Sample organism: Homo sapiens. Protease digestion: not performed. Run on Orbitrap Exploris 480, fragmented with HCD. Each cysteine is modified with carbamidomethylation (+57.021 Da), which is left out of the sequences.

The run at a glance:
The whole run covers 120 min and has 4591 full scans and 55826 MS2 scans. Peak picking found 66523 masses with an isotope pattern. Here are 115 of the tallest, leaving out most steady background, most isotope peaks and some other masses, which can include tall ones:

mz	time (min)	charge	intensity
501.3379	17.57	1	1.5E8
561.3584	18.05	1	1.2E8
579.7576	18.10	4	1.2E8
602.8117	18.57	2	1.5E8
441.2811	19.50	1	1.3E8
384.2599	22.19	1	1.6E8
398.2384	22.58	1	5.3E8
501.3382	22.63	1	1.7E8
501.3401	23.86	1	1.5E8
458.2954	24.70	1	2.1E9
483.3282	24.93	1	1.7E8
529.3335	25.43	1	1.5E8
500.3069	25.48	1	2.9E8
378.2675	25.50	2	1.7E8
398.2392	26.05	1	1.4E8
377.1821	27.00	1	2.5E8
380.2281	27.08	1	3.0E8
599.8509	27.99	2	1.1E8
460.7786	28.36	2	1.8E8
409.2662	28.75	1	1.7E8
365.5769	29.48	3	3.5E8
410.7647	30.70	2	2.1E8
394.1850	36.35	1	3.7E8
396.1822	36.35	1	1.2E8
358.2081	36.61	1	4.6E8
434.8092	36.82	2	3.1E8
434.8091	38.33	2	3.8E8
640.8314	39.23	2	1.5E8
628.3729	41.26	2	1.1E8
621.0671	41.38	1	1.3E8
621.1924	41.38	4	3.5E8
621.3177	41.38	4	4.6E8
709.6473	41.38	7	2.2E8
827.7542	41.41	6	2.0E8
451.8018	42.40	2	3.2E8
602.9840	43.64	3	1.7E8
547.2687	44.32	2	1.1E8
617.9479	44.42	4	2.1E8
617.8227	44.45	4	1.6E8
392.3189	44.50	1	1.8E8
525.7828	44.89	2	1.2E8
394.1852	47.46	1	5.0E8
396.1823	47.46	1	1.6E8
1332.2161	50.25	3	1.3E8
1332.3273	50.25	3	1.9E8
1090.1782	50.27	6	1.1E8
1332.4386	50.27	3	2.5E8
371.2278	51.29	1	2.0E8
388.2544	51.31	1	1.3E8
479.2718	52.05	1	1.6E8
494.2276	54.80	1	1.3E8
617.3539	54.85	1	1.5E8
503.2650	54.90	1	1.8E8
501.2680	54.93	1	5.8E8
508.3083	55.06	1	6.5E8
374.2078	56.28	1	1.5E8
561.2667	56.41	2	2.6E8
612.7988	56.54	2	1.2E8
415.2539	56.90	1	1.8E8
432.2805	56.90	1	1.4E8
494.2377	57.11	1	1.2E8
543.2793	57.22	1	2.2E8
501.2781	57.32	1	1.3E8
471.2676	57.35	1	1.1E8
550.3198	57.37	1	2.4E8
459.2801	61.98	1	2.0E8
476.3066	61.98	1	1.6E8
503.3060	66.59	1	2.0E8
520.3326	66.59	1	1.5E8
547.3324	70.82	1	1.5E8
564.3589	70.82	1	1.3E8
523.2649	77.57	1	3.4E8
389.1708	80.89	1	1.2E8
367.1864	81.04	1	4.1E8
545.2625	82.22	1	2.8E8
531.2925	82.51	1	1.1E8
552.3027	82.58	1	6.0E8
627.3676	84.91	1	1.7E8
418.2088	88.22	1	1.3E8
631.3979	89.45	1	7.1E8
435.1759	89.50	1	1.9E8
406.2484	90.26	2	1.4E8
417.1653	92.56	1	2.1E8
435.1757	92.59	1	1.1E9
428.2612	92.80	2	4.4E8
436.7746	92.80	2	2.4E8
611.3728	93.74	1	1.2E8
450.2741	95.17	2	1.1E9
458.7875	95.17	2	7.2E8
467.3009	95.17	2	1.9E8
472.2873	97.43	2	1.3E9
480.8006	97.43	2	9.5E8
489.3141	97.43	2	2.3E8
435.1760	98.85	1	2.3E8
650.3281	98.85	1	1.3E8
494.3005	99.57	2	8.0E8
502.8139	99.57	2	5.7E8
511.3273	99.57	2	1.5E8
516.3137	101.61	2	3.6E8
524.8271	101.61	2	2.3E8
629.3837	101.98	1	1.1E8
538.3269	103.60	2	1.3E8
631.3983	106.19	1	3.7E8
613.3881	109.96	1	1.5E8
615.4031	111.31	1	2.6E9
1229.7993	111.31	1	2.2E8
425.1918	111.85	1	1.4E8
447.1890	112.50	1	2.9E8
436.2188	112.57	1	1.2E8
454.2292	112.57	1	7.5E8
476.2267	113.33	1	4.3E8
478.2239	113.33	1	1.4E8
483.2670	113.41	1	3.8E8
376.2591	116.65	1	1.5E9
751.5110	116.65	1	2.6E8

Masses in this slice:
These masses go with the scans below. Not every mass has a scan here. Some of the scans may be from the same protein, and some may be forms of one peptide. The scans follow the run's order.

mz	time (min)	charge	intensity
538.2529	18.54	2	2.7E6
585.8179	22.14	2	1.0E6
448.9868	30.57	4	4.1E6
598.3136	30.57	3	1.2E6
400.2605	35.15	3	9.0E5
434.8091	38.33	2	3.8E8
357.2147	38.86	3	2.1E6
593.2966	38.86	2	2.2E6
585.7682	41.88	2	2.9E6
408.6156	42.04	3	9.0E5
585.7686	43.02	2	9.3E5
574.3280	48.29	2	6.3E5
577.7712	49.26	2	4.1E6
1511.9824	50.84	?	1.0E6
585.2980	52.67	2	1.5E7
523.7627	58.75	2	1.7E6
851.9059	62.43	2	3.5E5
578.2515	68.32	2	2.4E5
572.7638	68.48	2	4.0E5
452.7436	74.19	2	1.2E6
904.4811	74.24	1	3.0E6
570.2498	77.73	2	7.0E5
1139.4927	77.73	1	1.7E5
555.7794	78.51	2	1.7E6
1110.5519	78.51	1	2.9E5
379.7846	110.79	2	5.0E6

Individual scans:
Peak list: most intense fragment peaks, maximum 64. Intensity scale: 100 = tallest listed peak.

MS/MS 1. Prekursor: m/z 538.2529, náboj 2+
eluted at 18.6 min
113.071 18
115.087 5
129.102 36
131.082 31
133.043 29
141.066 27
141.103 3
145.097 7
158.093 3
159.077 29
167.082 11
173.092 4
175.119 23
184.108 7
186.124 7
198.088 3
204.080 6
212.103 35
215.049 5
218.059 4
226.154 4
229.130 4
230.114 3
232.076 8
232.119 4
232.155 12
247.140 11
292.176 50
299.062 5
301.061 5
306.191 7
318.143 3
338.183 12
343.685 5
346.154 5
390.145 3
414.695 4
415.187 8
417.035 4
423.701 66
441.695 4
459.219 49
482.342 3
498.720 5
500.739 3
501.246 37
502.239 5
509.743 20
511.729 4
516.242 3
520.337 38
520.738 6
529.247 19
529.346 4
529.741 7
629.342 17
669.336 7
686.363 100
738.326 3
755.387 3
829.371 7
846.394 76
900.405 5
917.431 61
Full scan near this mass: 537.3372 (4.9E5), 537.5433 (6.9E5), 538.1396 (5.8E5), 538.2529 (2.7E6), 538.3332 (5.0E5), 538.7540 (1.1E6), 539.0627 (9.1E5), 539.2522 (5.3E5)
Identified fragments: {"y5": 686.363, "y6": 846.394, "y6(2+)": 423.701, "y7": 917.431, "y7(2+)": 459.219, "y3": 501.246, "b3-18": 212.103, "a2": 131.082, "b2": 159.077, "imm. C(cam)": 133.043, "b2-18": 141.066, "y1": 175.119, "y8(2+)": 509.743, "p-18(2+)": 529.247, "y4": 629.342, "y2": 338.183, "y6-17(2+)": 415.187, "int AC": 232.076, "int GK": 186.124, "y6-17": 829.371, "p-17(2+)": 529.741, "int TA-28": 145.097, "y5-17": 669.336, "int AC-28": 204.080, "int CGK": 346.154, "y5(2+)": 343.685, "y7-17": 900.405, "int TA": 173.092, "int CG": 218.059, "b3": 230.114, "y8-18(2+)": 500.739, "y1-17": 158.093, "b4": 390.145, "b7": 738.326}
Candidate: GTACGKYYR [secure]
Protein: Large ribosomal subunit protein eL30 (RPL30, P62888)

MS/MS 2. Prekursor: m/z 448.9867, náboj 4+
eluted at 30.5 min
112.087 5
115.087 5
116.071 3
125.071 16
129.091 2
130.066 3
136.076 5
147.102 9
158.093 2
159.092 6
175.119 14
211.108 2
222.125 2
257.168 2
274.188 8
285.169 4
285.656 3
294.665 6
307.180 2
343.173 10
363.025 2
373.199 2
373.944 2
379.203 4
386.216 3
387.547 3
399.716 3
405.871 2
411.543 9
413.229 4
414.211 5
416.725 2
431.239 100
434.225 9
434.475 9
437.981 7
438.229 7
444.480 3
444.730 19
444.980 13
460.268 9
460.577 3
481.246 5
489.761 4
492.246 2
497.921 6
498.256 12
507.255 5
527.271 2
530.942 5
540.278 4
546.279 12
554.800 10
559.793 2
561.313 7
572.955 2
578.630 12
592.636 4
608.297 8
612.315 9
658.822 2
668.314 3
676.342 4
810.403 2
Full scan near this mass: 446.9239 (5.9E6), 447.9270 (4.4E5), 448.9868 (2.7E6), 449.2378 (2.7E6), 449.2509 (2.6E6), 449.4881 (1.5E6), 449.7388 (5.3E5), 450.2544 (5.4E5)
Identified fragments: {"p-17(4+)": 444.730, "y1": 175.119, "p-17(4+) M+1": 444.980, "y7(2+)": 498.256, "y13(3+)": 546.279, "b6(2+)": 343.173, "y8(2+)": 554.800, "y9(2+)": 612.315, "b10(3+)": 411.543, "y3": 460.268, "b10-17(2+)": 608.297, "y2": 274.188, "y4": 561.313, "imm. W": 159.092, "b4": 414.211, "imm. Y": 136.076, "b12(3+)": 507.255, "b8(2+)": 481.246, "imm. R-17": 112.087, "b13(3+)": 540.278, "y5": 676.342, "b3": 285.169, "y10(3+)": 460.577, "b7(2+)": 399.716, "p-18(4+)": 444.480, "b6-17": 668.314, "b5(2+)": 285.656, "a4": 386.216, "y3-17(2+)": 222.125, "a3": 257.168, "b9(3+)": 373.199, "y12(3+)": 527.271, "b11-17(2+)": 658.822, "y1-17": 158.093, "y6(2+)": 416.725, "y13-17(2+)": 810.403}
Candidate: RGAERDLYRDTWVR [secure]
Protein: Mitochondrial fission process protein 1 (MTFP1, Q9UDX5)

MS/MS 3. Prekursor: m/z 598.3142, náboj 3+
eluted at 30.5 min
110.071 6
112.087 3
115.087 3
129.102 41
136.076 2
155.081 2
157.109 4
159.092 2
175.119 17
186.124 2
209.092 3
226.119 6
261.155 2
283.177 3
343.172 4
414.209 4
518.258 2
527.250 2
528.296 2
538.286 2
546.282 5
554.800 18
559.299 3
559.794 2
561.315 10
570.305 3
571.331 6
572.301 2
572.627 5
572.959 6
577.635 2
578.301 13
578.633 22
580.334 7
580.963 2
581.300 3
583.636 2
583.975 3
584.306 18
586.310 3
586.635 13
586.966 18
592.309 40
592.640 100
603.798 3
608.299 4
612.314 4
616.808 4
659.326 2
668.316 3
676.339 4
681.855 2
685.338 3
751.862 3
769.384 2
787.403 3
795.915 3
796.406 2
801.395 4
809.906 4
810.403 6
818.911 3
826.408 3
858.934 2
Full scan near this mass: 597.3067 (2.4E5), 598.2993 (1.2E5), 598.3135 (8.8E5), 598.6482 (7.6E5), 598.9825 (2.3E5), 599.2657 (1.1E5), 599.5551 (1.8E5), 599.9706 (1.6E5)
Same neutral mass as scan 2, at another charge and at about the same time. Recurring here: that scan's b4, b6(2+), y1, y4, y5, y8(2+) and y9(2+).
Identified fragments: {"p-17(3+)": 592.640, "p-18(3+)": 592.309, "y8(2+)": 554.800, "y1": 175.119, "y4": 561.315, "y13-17(2+)": 810.403, "y8-17(2+)": 546.282, "y9(2+)": 612.314, "b6(2+)": 343.172, "b10-17(2+)": 608.299, "b4": 414.209, "y5": 676.339, "b10(2+)": 616.808, "b13(2+)": 809.906, "y1-18": 157.109, "b13-17(2+)": 801.395, "b6-17": 668.316, "b9(2+)": 559.299, "b5": 570.305, "b6": 685.338, "y9-17(2+)": 603.798, "b12-17(2+)": 751.862, "y13(2+)": 818.911, "imm. R-17": 112.087, "imm. Y": 136.076, "y10-17(2+)": 681.855, "imm. W": 159.092}
Candidate: RGAERDLYRDTWVR [secure]
Protein: Mitochondrial fission process protein 1 (MTFP1, Q9UDX5)

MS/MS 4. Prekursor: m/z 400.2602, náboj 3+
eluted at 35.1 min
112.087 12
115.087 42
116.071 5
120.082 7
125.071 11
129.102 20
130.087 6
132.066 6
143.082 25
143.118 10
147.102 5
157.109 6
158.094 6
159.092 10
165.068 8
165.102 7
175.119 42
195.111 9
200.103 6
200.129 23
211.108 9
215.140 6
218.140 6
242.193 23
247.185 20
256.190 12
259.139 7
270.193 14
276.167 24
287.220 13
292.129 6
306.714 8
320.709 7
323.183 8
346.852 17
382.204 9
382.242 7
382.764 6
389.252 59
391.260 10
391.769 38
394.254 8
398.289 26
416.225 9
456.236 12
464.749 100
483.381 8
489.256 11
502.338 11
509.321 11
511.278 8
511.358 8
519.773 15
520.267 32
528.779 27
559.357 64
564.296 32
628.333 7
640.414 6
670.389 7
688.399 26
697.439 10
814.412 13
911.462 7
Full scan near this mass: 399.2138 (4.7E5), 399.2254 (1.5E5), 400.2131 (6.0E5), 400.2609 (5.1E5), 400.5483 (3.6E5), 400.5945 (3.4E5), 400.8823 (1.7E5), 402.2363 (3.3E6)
Identified fragments: {"y5": 559.357, "y3": 389.252, "y1": 175.119, "b3": 398.289, "y6": 688.399, "y2": 276.167, "b4-18(2+)": 247.185, "b2": 270.193, "b4(2+)": 256.190, "imm. R-17": 112.087, "y4": 502.338, "b6": 697.439, "p-18(3+)": 394.254, "y2-17": 259.139, "y6-18": 670.389, "b5(2+)": 320.709, "y1-17": 158.094, "y1-18": 157.109, "b5": 640.414}
Candidate: RIKLEGIITR [secure]
Protein: Structural maintenance of chromosomes protein 3 (SMC3, Q9UQE7)

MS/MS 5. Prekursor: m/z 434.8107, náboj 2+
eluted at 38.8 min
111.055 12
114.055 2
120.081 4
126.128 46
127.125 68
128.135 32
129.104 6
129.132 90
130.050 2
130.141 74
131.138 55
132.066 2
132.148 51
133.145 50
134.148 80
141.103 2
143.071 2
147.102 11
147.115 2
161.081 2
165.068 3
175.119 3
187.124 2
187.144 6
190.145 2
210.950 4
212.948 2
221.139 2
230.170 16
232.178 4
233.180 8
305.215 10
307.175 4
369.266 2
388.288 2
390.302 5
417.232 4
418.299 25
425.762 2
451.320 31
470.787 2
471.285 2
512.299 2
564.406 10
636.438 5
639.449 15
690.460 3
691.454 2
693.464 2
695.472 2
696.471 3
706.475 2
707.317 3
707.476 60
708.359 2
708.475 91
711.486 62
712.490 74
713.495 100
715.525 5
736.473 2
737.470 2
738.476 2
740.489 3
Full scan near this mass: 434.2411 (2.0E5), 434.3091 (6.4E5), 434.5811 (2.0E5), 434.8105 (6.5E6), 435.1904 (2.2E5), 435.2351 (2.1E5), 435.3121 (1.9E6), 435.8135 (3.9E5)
Identified fragments: none made
Candidate: no reliable match

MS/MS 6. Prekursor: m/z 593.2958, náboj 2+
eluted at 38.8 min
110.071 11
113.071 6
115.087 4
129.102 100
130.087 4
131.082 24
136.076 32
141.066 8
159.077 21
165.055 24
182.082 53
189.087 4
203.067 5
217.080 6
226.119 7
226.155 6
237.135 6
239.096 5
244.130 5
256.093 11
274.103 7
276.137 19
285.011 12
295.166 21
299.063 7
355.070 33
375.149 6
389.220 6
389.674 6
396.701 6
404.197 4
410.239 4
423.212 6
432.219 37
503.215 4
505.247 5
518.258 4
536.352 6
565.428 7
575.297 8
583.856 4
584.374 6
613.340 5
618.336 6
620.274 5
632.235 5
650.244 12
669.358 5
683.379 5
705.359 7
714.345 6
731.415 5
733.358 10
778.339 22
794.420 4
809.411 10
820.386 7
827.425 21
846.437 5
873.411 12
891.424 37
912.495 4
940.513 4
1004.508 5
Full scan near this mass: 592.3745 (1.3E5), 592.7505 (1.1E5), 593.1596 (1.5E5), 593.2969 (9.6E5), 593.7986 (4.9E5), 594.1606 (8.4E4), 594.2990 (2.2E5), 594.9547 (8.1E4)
Identified fragments: {"y1": 182.082, "b8": 891.424, "imm. Y": 136.076, "a2": 131.082, "b7": 778.339, "b2": 159.077, "y2": 295.166, "b8-64": 827.425, "int M(+15.99)K": 276.137, "b8-18": 873.411, "b6": 650.244, "b3-18": 256.093, "b2-18": 141.066, "b3": 274.103, "b7(2+)": 389.674, "b4": 375.149, "int M(+15.99)KL": 389.220, "b7-64": 714.345, "int DT": 217.080, "y5": 683.379, "b9": 1004.508, "int SD": 203.067, "b6-18": 632.235, "int TQM(+15.99)K": 505.247, "b9-64": 940.513, "int DT-28": 189.087, "y7": 912.495, "int QM(+15.99)K": 404.197, "b5": 503.215, "y6-17": 794.420}
Candidate: ASDTQM(+15.99)KLLY [secure]
Protein: Transcription factor HES-5 (HES5, Q5TA89)

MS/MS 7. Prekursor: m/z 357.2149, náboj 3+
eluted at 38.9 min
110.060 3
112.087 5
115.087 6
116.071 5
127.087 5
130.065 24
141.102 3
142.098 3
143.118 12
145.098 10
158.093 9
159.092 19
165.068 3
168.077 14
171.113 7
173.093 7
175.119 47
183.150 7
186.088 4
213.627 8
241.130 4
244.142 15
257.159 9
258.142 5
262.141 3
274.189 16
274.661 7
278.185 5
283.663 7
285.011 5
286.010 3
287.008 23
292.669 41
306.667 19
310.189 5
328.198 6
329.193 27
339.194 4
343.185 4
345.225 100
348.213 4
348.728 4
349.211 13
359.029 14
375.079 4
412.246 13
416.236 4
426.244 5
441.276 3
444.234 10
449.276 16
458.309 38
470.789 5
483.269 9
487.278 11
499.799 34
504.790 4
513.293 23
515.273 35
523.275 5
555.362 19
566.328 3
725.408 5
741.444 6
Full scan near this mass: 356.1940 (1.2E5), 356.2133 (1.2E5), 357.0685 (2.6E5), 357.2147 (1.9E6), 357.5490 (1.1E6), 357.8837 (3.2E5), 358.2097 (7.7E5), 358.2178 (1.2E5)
Identified fragments: {"y3": 345.225, "y1": 175.119, "y4": 458.309, "b4": 515.273, "y8(2+)": 499.799, "b3": 329.193, "y5": 555.362, "b5(2+)": 306.667, "imm. W": 159.092, "y7(2+)": 449.276, "y2": 274.189, "int AV-28": 143.118, "a4": 487.278, "a2": 145.098, "int TRW": 444.234, "y1-17": 158.093, "y2-17": 257.159, "int AV": 171.113, "b2": 173.093, "y3-17": 328.198, "y6": 741.444, "y5(2+)": 278.185, "imm. R-17": 112.087, "b4(2+)": 258.142, "b6": 725.408}
Candidate: ATRWPLAVR [secure]
Protein: Mitochondrial fission process protein 1 (MTFP1, Q9UDX5)

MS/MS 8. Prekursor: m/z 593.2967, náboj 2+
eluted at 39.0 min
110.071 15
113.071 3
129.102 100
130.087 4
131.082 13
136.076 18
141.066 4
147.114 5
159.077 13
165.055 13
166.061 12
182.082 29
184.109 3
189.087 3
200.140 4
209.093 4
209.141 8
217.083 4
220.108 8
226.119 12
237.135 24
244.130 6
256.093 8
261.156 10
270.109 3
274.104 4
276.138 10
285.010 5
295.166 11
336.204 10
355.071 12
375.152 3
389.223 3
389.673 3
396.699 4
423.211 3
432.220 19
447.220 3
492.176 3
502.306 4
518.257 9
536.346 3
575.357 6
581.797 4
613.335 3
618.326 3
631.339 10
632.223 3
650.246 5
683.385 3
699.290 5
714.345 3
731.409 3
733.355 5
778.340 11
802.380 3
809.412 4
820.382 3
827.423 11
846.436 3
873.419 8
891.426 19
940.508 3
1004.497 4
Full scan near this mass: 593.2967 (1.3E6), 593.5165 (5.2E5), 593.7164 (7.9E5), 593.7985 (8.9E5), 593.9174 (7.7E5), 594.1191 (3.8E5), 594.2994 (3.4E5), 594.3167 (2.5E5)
Same precursor as scan 6 and at about the same time. The peaks in common include that scan's b4, b6, b7, b7(2+), b8, y1, y2 and y5.
Identified fragments: {"y1": 182.082, "b8": 891.426, "imm. Y": 136.076, "b2": 159.077, "a2": 131.082, "y2": 295.166, "b8-64": 827.423, "b7": 778.340, "b8-18": 873.419, "b3-18": 256.093, "b6": 650.246, "b2-18": 141.066, "b3": 274.104, "int M(+15.99)KLL": 502.306, "b7(2+)": 389.673, "y4": 536.346, "b9-64": 940.508, "b4": 375.152, "int M(+15.99)KL": 389.223, "y5": 683.385, "b7-64": 714.345, "int DTQM(+15.99)": 492.176}
Candidate: ASDTQM(+15.99)KLLY [secure]
Protein: Transcription factor HES-5 (HES5, Q5TA89)

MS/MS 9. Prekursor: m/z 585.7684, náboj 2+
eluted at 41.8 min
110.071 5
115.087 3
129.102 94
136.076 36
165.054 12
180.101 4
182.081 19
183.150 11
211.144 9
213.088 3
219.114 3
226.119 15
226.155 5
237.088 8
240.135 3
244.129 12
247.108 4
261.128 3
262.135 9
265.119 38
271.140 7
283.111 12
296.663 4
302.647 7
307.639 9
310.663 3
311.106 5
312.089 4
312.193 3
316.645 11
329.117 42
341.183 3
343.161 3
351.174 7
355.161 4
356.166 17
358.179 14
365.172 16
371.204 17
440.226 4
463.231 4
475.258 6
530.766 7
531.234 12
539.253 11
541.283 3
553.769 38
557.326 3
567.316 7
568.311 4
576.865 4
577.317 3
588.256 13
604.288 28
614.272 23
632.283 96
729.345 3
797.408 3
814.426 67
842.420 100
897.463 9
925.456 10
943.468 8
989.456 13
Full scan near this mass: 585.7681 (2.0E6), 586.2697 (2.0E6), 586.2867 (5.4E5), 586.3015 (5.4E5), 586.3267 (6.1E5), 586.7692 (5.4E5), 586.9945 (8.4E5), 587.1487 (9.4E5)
Identified fragments: {"b7": 842.420, "b5": 632.283, "a7": 814.426, "y2": 329.117, "y2-64": 265.119, "p-64(2+)": 553.769, "imm. Y": 136.076, "a5": 604.288, "b5-18": 614.272, "y1": 182.081, "b6-18(2+)": 356.166, "b3": 371.204, "b6(2+)": 365.172, "int PLM(+15.99)": 358.179, "b8": 989.456, "b4": 531.234, "b5(2+)": 316.645, "int PL-28": 183.150, "y4": 539.253, "b8-64": 925.456, "int PL": 211.144, "b5-18(2+)": 307.639, "y4-64": 475.258, "y2-18": 311.106, "int LM(+15.99)": 261.128, "int TPL": 312.193}
Candidate: RVDCTPLM(+15.99)Y [secure]
Protein: Putative N-acetylated-alpha-linked acidic dipeptidase (FOLH1B, Q9HBA9) (or a close relative)

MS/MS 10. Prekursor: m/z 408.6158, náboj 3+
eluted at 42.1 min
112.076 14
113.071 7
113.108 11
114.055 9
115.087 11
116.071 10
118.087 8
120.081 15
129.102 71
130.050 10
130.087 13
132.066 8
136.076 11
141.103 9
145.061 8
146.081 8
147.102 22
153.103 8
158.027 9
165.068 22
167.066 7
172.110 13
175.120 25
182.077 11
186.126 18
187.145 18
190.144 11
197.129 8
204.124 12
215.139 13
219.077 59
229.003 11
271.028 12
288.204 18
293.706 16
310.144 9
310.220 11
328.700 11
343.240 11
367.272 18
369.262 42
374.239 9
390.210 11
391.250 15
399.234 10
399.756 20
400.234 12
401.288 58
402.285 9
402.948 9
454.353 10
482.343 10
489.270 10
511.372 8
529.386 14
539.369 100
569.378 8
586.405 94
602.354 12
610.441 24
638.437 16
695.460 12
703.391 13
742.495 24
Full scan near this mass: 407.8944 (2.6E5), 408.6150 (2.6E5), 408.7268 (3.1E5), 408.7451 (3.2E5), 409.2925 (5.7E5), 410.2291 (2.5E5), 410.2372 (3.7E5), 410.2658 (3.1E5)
Identified fragments: {"b5": 539.369, "y5": 586.405, "y3": 401.288, "b3": 369.262, "y1": 175.120, "a6": 610.441, "y7": 742.495, "y2": 288.204, "int GK": 186.126, "b6": 638.437, "y5(2+)": 293.706, "b2-17(2+)": 120.081, "y4": 529.386, "b7": 695.460, "y6(2+)": 343.240, "a4": 454.353, "b4": 482.343, "y4-18": 511.372, "y5-17": 569.378}
Candidate: RVLIGVGKLLR [secure]
Protein: Splicing factor 3B subunit 3 (SF3B3, Q15393)

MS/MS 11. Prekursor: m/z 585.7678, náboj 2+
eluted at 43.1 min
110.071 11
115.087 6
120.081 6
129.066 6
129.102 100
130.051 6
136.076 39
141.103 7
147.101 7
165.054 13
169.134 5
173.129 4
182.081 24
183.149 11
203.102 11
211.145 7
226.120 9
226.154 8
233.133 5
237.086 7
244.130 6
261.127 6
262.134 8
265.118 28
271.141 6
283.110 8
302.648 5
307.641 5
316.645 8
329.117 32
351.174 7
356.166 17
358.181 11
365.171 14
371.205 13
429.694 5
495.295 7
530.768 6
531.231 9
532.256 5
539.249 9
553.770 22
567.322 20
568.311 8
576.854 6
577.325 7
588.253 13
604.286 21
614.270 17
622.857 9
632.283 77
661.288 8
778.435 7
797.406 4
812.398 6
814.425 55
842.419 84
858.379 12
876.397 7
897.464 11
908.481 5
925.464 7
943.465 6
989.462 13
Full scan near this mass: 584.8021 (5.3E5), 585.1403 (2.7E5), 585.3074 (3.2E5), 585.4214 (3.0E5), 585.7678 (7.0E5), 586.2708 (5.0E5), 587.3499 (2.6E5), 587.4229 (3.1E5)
The same precursor as scan 9. The peaks in common include scan 9's b5, b5(2+), b6(2+), b7, b8, y1, y2 and y4.
Identified fragments: {"b7": 842.419, "b5": 632.283, "a7": 814.425, "imm. Y": 136.076, "y2": 329.117, "y2-64": 265.118, "y1": 182.081, "p-64(2+)": 553.770, "a5": 604.286, "b6-18(2+)": 356.166, "b5-18": 614.270, "b6(2+)": 365.171, "b8": 989.462, "b3": 371.205, "int PLM(+15.99)": 358.181, "b4": 531.231, "y4": 539.249, "b5(2+)": 316.645, "b5-18(2+)": 307.641}
Candidate: RVDCTPLM(+15.99)Y [secure]
Protein: Putative N-acetylated-alpha-linked acidic dipeptidase (FOLH1B, Q9HBA9) (or a close relative)

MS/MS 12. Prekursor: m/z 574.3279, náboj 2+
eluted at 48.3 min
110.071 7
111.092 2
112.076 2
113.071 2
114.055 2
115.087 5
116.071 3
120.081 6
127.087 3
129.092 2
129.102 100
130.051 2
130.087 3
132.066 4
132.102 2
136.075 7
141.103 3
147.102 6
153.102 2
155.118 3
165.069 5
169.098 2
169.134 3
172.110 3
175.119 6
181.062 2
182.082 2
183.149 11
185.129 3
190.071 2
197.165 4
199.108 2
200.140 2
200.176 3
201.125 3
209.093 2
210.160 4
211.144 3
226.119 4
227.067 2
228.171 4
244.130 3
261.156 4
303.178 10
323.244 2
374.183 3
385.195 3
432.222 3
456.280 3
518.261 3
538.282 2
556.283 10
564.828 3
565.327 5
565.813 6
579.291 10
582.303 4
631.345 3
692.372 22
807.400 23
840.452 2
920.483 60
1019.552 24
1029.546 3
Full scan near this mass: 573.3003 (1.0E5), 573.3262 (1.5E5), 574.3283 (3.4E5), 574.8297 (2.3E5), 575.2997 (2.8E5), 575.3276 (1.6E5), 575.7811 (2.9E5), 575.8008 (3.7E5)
Identified fragments: {"y7": 920.483, "y8": 1019.552, "y6": 807.400, "y5": 692.372, "y2": 303.178, "y4": 579.291, "imm. F": 120.081, "y1": 175.119, "p-17(2+)": 565.813, "p-18(2+)": 565.327, "b2": 228.171, "b2-18": 210.160, "b4": 456.280, "y3": 432.222, "a2": 200.176, "int IFEQ": 518.261, "b2-17": 211.144, "b3-18": 323.244}
Candidate: KVLDIFEQR [secure]
Protein: Rho guanine nucleotide exchange factor 40 (ARHGEF40, Q8TER5)

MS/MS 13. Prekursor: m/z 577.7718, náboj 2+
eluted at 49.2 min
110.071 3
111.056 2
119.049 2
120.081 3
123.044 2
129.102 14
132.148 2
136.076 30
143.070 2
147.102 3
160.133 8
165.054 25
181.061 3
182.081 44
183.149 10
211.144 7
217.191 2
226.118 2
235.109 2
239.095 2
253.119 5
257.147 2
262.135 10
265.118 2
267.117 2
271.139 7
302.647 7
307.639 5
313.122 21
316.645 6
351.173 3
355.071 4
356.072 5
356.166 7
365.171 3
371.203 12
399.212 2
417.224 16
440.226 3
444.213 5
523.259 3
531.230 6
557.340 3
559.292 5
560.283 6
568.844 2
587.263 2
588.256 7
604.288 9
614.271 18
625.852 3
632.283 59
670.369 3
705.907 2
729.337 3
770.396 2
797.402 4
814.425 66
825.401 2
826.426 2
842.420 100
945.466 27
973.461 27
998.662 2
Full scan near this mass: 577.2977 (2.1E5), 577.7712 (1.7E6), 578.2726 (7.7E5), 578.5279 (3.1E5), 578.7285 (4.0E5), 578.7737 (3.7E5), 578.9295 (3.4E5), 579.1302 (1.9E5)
Relative to scan 11, this peptide measures about 15.99 Da lighter. Recurring here: that scan's b3, b4, b5, b5(2+), b6(2+), b7 and y1. Shifted by that mass: scan 11's b8 to 973.461, y2 to 313.122, y4 to 523.259.
Identified fragments: {"b7": 842.420, "a7": 814.425, "b5": 632.283, "y1": 182.081, "imm. Y": 136.076, "a8": 945.466, "b8": 973.461, "y2": 313.122, "b5-18": 614.271, "b3": 371.203, "int PL-28": 183.149, "a5": 604.288, "int PL": 211.144, "b6-18(2+)": 356.166, "b5(2+)": 316.645, "b4": 531.230, "b5-18(2+)": 307.639, "b6(2+)": 365.171, "y4": 523.259, "b6": 729.337, "b7-17": 825.401}
Candidate: RVDCTPLMY [secure]
Protein: Putative N-acetylated-alpha-linked acidic dipeptidase (FOLH1B, Q9HBA9) (or a close relative)

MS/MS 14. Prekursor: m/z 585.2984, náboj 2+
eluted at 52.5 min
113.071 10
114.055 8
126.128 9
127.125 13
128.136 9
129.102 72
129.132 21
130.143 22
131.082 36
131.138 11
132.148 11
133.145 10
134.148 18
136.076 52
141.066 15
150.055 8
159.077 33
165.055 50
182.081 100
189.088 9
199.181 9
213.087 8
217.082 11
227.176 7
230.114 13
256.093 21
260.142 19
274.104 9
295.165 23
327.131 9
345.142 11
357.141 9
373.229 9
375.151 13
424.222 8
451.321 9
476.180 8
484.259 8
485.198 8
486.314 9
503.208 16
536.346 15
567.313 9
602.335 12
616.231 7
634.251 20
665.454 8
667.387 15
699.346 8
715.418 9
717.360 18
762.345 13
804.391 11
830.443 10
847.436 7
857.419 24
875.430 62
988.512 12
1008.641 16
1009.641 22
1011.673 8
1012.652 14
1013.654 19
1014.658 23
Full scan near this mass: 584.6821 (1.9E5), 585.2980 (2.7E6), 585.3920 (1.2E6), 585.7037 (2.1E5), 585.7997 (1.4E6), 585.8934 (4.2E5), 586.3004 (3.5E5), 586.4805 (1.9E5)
Relative to scan 6, this peptide measures about 15.99 Da lighter. The peaks in common include that scan's b2, b3, b4, b5, y1 and y2. Moved by the same mass: that scan's b6 to 634.251, b7 to 762.345, b8 to 875.430, b9 to 988.512, y5 to 667.387.
Identified fragments: {"y1": 182.081, "b8": 875.430, "imm. Y": 136.076, "a2": 131.082, "b2": 159.077, "b8-18": 857.419, "y2": 295.165, "b3-18": 256.093, "b6": 634.251, "int MK": 260.142, "b5": 503.208, "b2-18": 141.066, "y5": 667.387, "y4": 536.346, "int TQ": 230.114, "b4": 375.151, "b7": 762.345, "b9": 988.512, "int DTQ": 345.142, "int DT": 217.082, "int MKLL": 486.314, "int MKL": 373.229, "int LL-28": 199.181, "int DT-28": 189.088, "b4-18": 357.141, "int DTQ-18": 327.131, "b3": 274.104, "b5-18": 485.198, "int DTQM": 476.180, "a8": 847.436, "int LL": 227.176}
Candidate: ASDTQMKLLY [secure]
Protein: Transcription factor HES-5 (HES5, Q5TA89)

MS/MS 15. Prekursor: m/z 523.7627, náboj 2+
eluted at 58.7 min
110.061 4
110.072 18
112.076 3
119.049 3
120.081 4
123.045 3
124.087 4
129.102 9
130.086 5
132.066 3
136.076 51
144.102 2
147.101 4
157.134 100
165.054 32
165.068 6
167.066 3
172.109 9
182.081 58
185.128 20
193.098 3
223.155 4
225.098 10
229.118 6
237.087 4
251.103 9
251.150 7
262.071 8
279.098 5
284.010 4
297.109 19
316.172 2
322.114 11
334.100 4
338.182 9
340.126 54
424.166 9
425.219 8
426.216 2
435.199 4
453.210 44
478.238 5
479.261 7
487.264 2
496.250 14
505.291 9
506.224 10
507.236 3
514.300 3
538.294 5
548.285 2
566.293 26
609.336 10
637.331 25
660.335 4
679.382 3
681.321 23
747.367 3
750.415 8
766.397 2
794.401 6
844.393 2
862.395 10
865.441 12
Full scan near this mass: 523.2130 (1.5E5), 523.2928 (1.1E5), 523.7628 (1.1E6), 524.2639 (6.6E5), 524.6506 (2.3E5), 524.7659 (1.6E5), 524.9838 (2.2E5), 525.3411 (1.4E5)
Identified fragments: {"a2": 157.134, "y1": 182.081, "int DSH": 340.126, "imm. Y": 136.076, "int LDSH": 453.210, "b6": 637.331, "b2": 185.128, "y2": 297.109, "imm. H": 110.072, "b8": 865.441, "int DSH-18": 322.114, "y7": 862.395, "a6": 609.336, "int SH": 225.098, "int SHI": 338.182, "b7": 750.415, "int HILD": 479.261, "int HI": 251.150, "int LD": 229.118, "y2-18": 279.098, "int HI-28": 223.155, "y5": 660.335, "y6": 747.367}
Candidate: ALDSHILDY [secure]
Protein: tRNA (guanine(6)-N(2))-methyltransferase THUMP3 (THUMPD3, Q9BV44)

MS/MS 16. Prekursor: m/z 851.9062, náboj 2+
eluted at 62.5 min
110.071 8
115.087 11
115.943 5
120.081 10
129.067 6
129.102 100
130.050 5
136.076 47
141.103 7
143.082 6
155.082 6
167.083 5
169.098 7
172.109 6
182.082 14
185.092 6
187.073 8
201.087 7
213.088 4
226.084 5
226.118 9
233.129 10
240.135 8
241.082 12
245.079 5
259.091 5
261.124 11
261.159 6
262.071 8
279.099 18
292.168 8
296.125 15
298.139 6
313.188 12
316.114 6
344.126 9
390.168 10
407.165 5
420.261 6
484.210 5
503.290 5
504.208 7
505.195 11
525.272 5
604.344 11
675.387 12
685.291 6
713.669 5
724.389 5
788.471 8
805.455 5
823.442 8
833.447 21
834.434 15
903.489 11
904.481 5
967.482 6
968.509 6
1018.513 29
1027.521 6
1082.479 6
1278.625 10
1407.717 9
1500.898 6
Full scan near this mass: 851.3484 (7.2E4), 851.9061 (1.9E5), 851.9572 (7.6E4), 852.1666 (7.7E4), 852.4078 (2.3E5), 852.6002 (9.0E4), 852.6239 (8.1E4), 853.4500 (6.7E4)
Identified fragments: {"imm. Y": 136.076, "b10": 1018.513, "y2-17": 279.099, "y2": 296.125, "y1": 182.082, "int GVGV": 313.188, "b7": 675.387, "b6": 604.344, "int DPYE": 505.195, "b9": 903.489, "b12": 1278.625, "int PYE": 390.168, "b2": 292.168, "b8": 788.471, "int PYEN": 504.208, "y5": 685.291}
Candidate: YKGVGVALDDPYENY [secure]
Protein: Calcium homeostasis endoplasmic reticulum protein (CHERP, Q8IWX8)

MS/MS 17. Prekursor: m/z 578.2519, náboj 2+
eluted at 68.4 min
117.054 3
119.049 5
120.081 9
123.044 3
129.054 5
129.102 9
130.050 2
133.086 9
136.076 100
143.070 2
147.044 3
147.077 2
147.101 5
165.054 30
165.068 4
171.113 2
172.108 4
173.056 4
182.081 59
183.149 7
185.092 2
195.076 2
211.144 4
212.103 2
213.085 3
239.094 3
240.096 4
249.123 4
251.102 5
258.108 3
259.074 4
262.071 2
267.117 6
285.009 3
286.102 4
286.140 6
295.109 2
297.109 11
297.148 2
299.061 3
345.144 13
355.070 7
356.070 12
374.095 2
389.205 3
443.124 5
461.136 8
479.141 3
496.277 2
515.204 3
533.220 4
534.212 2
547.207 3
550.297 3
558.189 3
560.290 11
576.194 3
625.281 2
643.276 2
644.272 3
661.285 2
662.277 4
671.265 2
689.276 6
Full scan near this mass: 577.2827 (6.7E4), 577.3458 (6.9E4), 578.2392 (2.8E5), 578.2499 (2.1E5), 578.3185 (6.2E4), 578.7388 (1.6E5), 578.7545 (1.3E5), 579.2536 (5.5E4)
Identified fragments: {"imm. Y": 136.076, "y1": 182.081, "y2": 297.109, "b4-18": 461.136, "int PI-28": 183.149, "int LGD": 286.140, "b6": 689.276, "b2-18": 259.074, "int GD": 173.056, "int PI": 211.144, "b5": 576.194, "b5-18": 558.189, "b4": 479.141, "b2-64": 213.085, "int LG": 171.113, "a6": 661.285, "b3-18": 374.095, "b6-64": 625.281, "b6-18": 671.265, "int PILGD": 496.277, "int SP": 185.092}
Candidate: EM(+15.99)DSPILGDY [probable]
Protein: Protein LDOC1 (LDOC1, O95751)

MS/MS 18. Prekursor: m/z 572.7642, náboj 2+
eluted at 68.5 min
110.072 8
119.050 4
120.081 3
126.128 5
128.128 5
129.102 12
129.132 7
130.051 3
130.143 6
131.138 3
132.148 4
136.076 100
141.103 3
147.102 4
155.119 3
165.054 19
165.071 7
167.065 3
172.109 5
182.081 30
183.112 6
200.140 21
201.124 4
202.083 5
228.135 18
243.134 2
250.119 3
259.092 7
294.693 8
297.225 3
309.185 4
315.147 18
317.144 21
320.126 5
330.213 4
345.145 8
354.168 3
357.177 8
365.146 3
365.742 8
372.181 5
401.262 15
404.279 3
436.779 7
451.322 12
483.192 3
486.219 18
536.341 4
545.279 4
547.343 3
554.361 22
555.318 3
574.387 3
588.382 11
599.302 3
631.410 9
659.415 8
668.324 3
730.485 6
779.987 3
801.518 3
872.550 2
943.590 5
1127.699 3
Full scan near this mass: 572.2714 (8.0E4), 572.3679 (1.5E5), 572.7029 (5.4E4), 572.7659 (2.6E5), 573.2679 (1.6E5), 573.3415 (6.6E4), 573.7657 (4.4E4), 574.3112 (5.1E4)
Identified fragments: {"imm. Y": 136.076, "y1": 182.081, "a2": 200.140, "b4": 486.219, "b2": 228.135, "y2": 345.145, "b3": 357.177, "b6-18": 668.324, "b5": 599.302, "int SNY": 365.146}
Candidate: NLEEISNYY [secure]
Protein: Guanine nucleotide-binding protein-like 3-like protein (GNL3L, Q9NVN8)

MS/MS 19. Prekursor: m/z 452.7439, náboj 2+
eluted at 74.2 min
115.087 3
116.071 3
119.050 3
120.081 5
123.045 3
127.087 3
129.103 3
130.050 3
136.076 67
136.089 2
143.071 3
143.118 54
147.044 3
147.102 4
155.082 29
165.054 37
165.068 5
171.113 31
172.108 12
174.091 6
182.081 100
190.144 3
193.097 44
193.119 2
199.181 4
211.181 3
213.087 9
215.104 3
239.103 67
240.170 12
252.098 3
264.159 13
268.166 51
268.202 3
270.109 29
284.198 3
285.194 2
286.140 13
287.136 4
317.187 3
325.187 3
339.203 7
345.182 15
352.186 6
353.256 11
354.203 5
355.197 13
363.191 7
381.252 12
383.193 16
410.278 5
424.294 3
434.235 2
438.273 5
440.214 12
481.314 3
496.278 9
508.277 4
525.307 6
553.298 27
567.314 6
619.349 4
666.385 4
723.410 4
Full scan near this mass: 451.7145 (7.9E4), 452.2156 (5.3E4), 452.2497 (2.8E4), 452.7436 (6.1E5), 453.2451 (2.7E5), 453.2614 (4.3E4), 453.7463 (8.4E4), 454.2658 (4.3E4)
Identified fragments: {"y1": 182.081, "imm. Y": 136.076, "y2": 239.103, "a2": 143.118, "int PGL": 268.166, "b2": 171.113, "int PG": 155.082, "int DPG": 270.109, "b6": 553.298, "b4": 383.193, "a4": 355.197, "b3": 286.140, "int PGLL": 381.252, "b5": 440.214, "int DP": 213.087, "a6": 525.307, "y3": 352.186, "int PGLLG": 438.273, "y6": 619.349, "b8": 723.410, "b7": 666.385, "int PG-28": 127.087, "int GLL": 284.198, "int VD": 215.104}
Candidate: AVDPGLLGY [secure]
Protein: Atrophin-1 (ATN1, P54259)

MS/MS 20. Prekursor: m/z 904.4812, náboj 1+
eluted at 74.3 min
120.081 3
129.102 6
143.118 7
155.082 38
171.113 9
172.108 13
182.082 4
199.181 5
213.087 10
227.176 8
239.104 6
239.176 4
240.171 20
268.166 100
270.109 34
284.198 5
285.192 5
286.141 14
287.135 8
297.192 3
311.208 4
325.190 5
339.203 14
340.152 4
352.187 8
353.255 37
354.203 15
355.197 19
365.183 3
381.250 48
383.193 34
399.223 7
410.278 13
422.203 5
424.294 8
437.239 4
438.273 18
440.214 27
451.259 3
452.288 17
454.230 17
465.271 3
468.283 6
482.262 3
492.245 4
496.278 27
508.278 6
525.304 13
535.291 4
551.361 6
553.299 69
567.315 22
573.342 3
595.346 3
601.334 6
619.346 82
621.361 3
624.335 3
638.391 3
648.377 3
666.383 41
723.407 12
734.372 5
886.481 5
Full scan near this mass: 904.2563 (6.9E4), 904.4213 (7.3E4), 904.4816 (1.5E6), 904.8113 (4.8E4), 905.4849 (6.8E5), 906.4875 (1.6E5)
Same neutral mass as scan 19, in a different charge state and at about the same time. The peaks in common include that scan's b5, b6, b7, b8, y1, y2, y3 and y6.
Identified fragments: {"int PGL": 268.166, "y6": 619.346, "b6": 553.299, "int PGLL": 381.250, "b7": 666.383, "int DPG": 270.109, "b4": 383.193, "b5": 440.214, "a4": 355.197, "int PGLLG": 438.273, "b3": 286.141, "a6": 525.304, "b8": 723.407, "b2": 171.113, "y3": 352.187, "a2": 143.118, "y2": 239.104, "int GLL": 284.198, "b5-18": 422.203, "y7": 734.372, "b6-18": 535.291, "y1": 182.082, "a7": 638.391, "b7-18": 648.377, "y4": 465.271, "b4-18": 365.183}
Candidate: AVDPGLLGY [secure]
Protein: Atrophin-1 (ATN1, P54259)

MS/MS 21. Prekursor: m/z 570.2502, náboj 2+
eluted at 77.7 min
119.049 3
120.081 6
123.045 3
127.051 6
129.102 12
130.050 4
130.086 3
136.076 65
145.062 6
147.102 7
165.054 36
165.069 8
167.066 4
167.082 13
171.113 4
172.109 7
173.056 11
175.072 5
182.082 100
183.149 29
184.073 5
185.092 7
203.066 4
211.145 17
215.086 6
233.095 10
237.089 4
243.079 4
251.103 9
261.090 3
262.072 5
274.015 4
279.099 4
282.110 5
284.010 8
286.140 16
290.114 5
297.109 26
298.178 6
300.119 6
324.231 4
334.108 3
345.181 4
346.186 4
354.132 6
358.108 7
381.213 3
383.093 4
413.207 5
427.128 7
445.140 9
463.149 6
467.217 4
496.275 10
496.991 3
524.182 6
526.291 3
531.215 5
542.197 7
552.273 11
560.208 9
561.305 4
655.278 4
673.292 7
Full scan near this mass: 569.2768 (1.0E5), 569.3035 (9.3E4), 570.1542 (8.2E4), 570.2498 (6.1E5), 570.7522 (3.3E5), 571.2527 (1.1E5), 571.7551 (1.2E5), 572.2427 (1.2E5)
Compared with scan 17, this peptide measures about 16.00 Da lighter. Recurring here: that scan's y1 and y2. Shifted by that mass: that scan's b4 to 463.149.
Identified fragments: {"y1": 182.082, "imm. Y": 136.076, "int PI-28": 183.149, "y2": 297.109, "int PI": 211.145, "int LGD": 286.140, "int SP-18": 167.082, "int GD": 173.056, "int PILGD": 496.275, "a2": 233.095, "b4-18": 445.140, "b5": 560.208, "b6": 673.292, "int SP": 185.092, "b3-18": 358.108, "b5-18": 542.197, "y3": 354.132, "int SPI": 298.178, "int DSP": 300.119, "b4": 463.149, "int GD-28": 145.062, "int DS-28": 175.072, "int DSP-18": 282.110, "int DSPI": 413.207, "y4": 467.217, "b6-18": 655.278, "b2-18": 243.079, "int DS": 203.066, "int LG": 171.113, "y2-18": 279.099, "int PIL": 324.231, "b2": 261.090, "int MDS": 334.108}
Candidate: EMDSPILGDY [secure]
Protein: Protein LDOC1 (LDOC1, O95751)

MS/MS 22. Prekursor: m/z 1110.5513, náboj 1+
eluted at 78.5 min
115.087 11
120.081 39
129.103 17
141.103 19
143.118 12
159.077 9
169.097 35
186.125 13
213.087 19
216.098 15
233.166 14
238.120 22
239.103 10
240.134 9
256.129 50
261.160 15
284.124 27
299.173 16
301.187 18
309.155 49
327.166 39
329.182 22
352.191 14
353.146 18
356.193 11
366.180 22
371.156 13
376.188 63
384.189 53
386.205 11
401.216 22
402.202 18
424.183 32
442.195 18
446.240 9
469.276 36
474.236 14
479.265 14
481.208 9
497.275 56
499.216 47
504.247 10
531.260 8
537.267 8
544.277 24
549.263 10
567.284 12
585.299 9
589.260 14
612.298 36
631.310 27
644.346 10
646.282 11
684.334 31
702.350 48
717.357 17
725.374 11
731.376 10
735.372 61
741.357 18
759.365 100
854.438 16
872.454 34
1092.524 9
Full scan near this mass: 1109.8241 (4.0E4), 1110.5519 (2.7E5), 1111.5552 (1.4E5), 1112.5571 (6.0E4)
Identified fragments: {"b8": 759.365, "b3": 376.188, "y8": 735.372, "int PASAGI": 497.275, "int PASAG": 384.189, "int PAS": 256.129, "b7": 702.350, "int PASA": 327.166, "imm. F": 120.081, "b9": 872.454, "b7-18": 684.334, "b6": 631.310, "int DPA": 284.124, "b5": 544.277, "int PAS-18": 238.120, "int SAGI": 329.182, "b8-18": 741.357, "y8-18": 717.357, "b9-18": 854.438, "int AGIG": 299.173, "b2": 261.160, "int SAG": 216.098, "y3": 352.191, "a2": 233.166, "int DPAS": 371.156, "y6": 567.284, "y6-18": 549.263, "a8": 731.376, "y2": 239.103, "p-18": 1092.524}
Candidate: FLDPASAGIGY [secure]
Protein: Rho GTPase-activating protein 35 (ARHGAP35, Q9NRY4)

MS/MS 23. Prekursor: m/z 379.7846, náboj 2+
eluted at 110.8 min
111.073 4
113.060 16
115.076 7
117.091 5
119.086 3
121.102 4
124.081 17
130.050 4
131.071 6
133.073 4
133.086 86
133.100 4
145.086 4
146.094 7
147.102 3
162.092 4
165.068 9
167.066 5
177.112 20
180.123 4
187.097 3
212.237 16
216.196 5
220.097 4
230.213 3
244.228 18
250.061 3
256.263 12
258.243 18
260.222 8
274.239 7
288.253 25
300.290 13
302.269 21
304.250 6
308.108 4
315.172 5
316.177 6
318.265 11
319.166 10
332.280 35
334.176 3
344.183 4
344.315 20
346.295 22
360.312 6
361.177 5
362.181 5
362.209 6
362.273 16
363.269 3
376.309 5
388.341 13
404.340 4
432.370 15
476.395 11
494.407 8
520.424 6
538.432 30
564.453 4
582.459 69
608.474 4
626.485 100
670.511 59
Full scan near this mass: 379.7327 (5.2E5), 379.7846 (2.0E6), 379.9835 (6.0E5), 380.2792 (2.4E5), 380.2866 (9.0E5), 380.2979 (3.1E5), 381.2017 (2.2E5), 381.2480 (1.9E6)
Identified fragments: none made
Candidate: unidentified

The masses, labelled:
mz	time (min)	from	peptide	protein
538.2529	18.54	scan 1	GTACGKYYR	RPL30
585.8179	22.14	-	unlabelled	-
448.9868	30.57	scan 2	RGAERDLYRDTWVR	MTFP1
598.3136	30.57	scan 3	RGAERDLYRDTWVR	MTFP1
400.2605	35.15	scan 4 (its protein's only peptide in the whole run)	RIKLEGIITR	SMC3 (rests on one peptide)
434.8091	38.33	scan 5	unlabelled	-
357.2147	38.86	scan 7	ATRWPLAVR	MTFP1
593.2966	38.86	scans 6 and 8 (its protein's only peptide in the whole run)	ASDTQM(+15.99)KLLY	HES5 (rests on one peptide)
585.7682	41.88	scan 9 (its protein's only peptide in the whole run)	RVDCTPLM(+15.99)Y	FOLH1B (or a close relative) (rests on one peptide)
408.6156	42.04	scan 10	RVLIGVGKLLR	SF3B3
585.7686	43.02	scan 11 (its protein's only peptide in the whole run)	RVDCTPLM(+15.99)Y	FOLH1B (or a close relative) (rests on one peptide)
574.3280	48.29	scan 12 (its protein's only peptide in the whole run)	KVLDIFEQR	ARHGEF40 (rests on one peptide)
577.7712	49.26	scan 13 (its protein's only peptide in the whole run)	RVDCTPLMY	FOLH1B (or a close relative) (rests on one peptide)
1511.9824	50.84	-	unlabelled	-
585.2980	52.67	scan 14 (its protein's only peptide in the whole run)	ASDTQMKLLY	HES5 (rests on one peptide)
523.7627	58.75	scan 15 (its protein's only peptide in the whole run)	ALDSHILDY	THUMPD3 (rests on one peptide)
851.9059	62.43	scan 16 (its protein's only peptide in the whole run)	YKGVGVALDDPYENY	CHERP (rests on one peptide)
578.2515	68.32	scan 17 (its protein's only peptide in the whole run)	EM(+15.99)DSPILGDY	LDOC1 (rests on one peptide)
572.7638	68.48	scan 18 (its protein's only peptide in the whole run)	NLEEISNYY	GNL3L (rests on one peptide)
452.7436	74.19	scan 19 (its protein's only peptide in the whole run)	AVDPGLLGY	ATN1 (rests on one peptide)
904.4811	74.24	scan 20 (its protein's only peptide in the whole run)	AVDPGLLGY	ATN1 (rests on one peptide)
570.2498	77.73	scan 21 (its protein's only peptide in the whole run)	EMDSPILGDY	LDOC1 (rests on one peptide)
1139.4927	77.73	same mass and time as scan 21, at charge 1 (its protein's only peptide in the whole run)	EMDSPILGDY	LDOC1 (rests on one peptide)
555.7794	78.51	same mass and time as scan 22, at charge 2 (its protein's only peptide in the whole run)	FLDPASAGIGY	ARHGAP35 (rests on one peptide)
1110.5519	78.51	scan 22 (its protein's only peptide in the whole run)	FLDPASAGIGY	ARHGAP35 (rests on one peptide)
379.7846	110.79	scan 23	unlabelled	-

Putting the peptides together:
- Scans 2, 3 and 7: 2 peptides of Mitochondrial fission process protein 1 (MTFP1, Q9UDX5). These scans cover residues 7-20 and 114-122 of its 166 residues.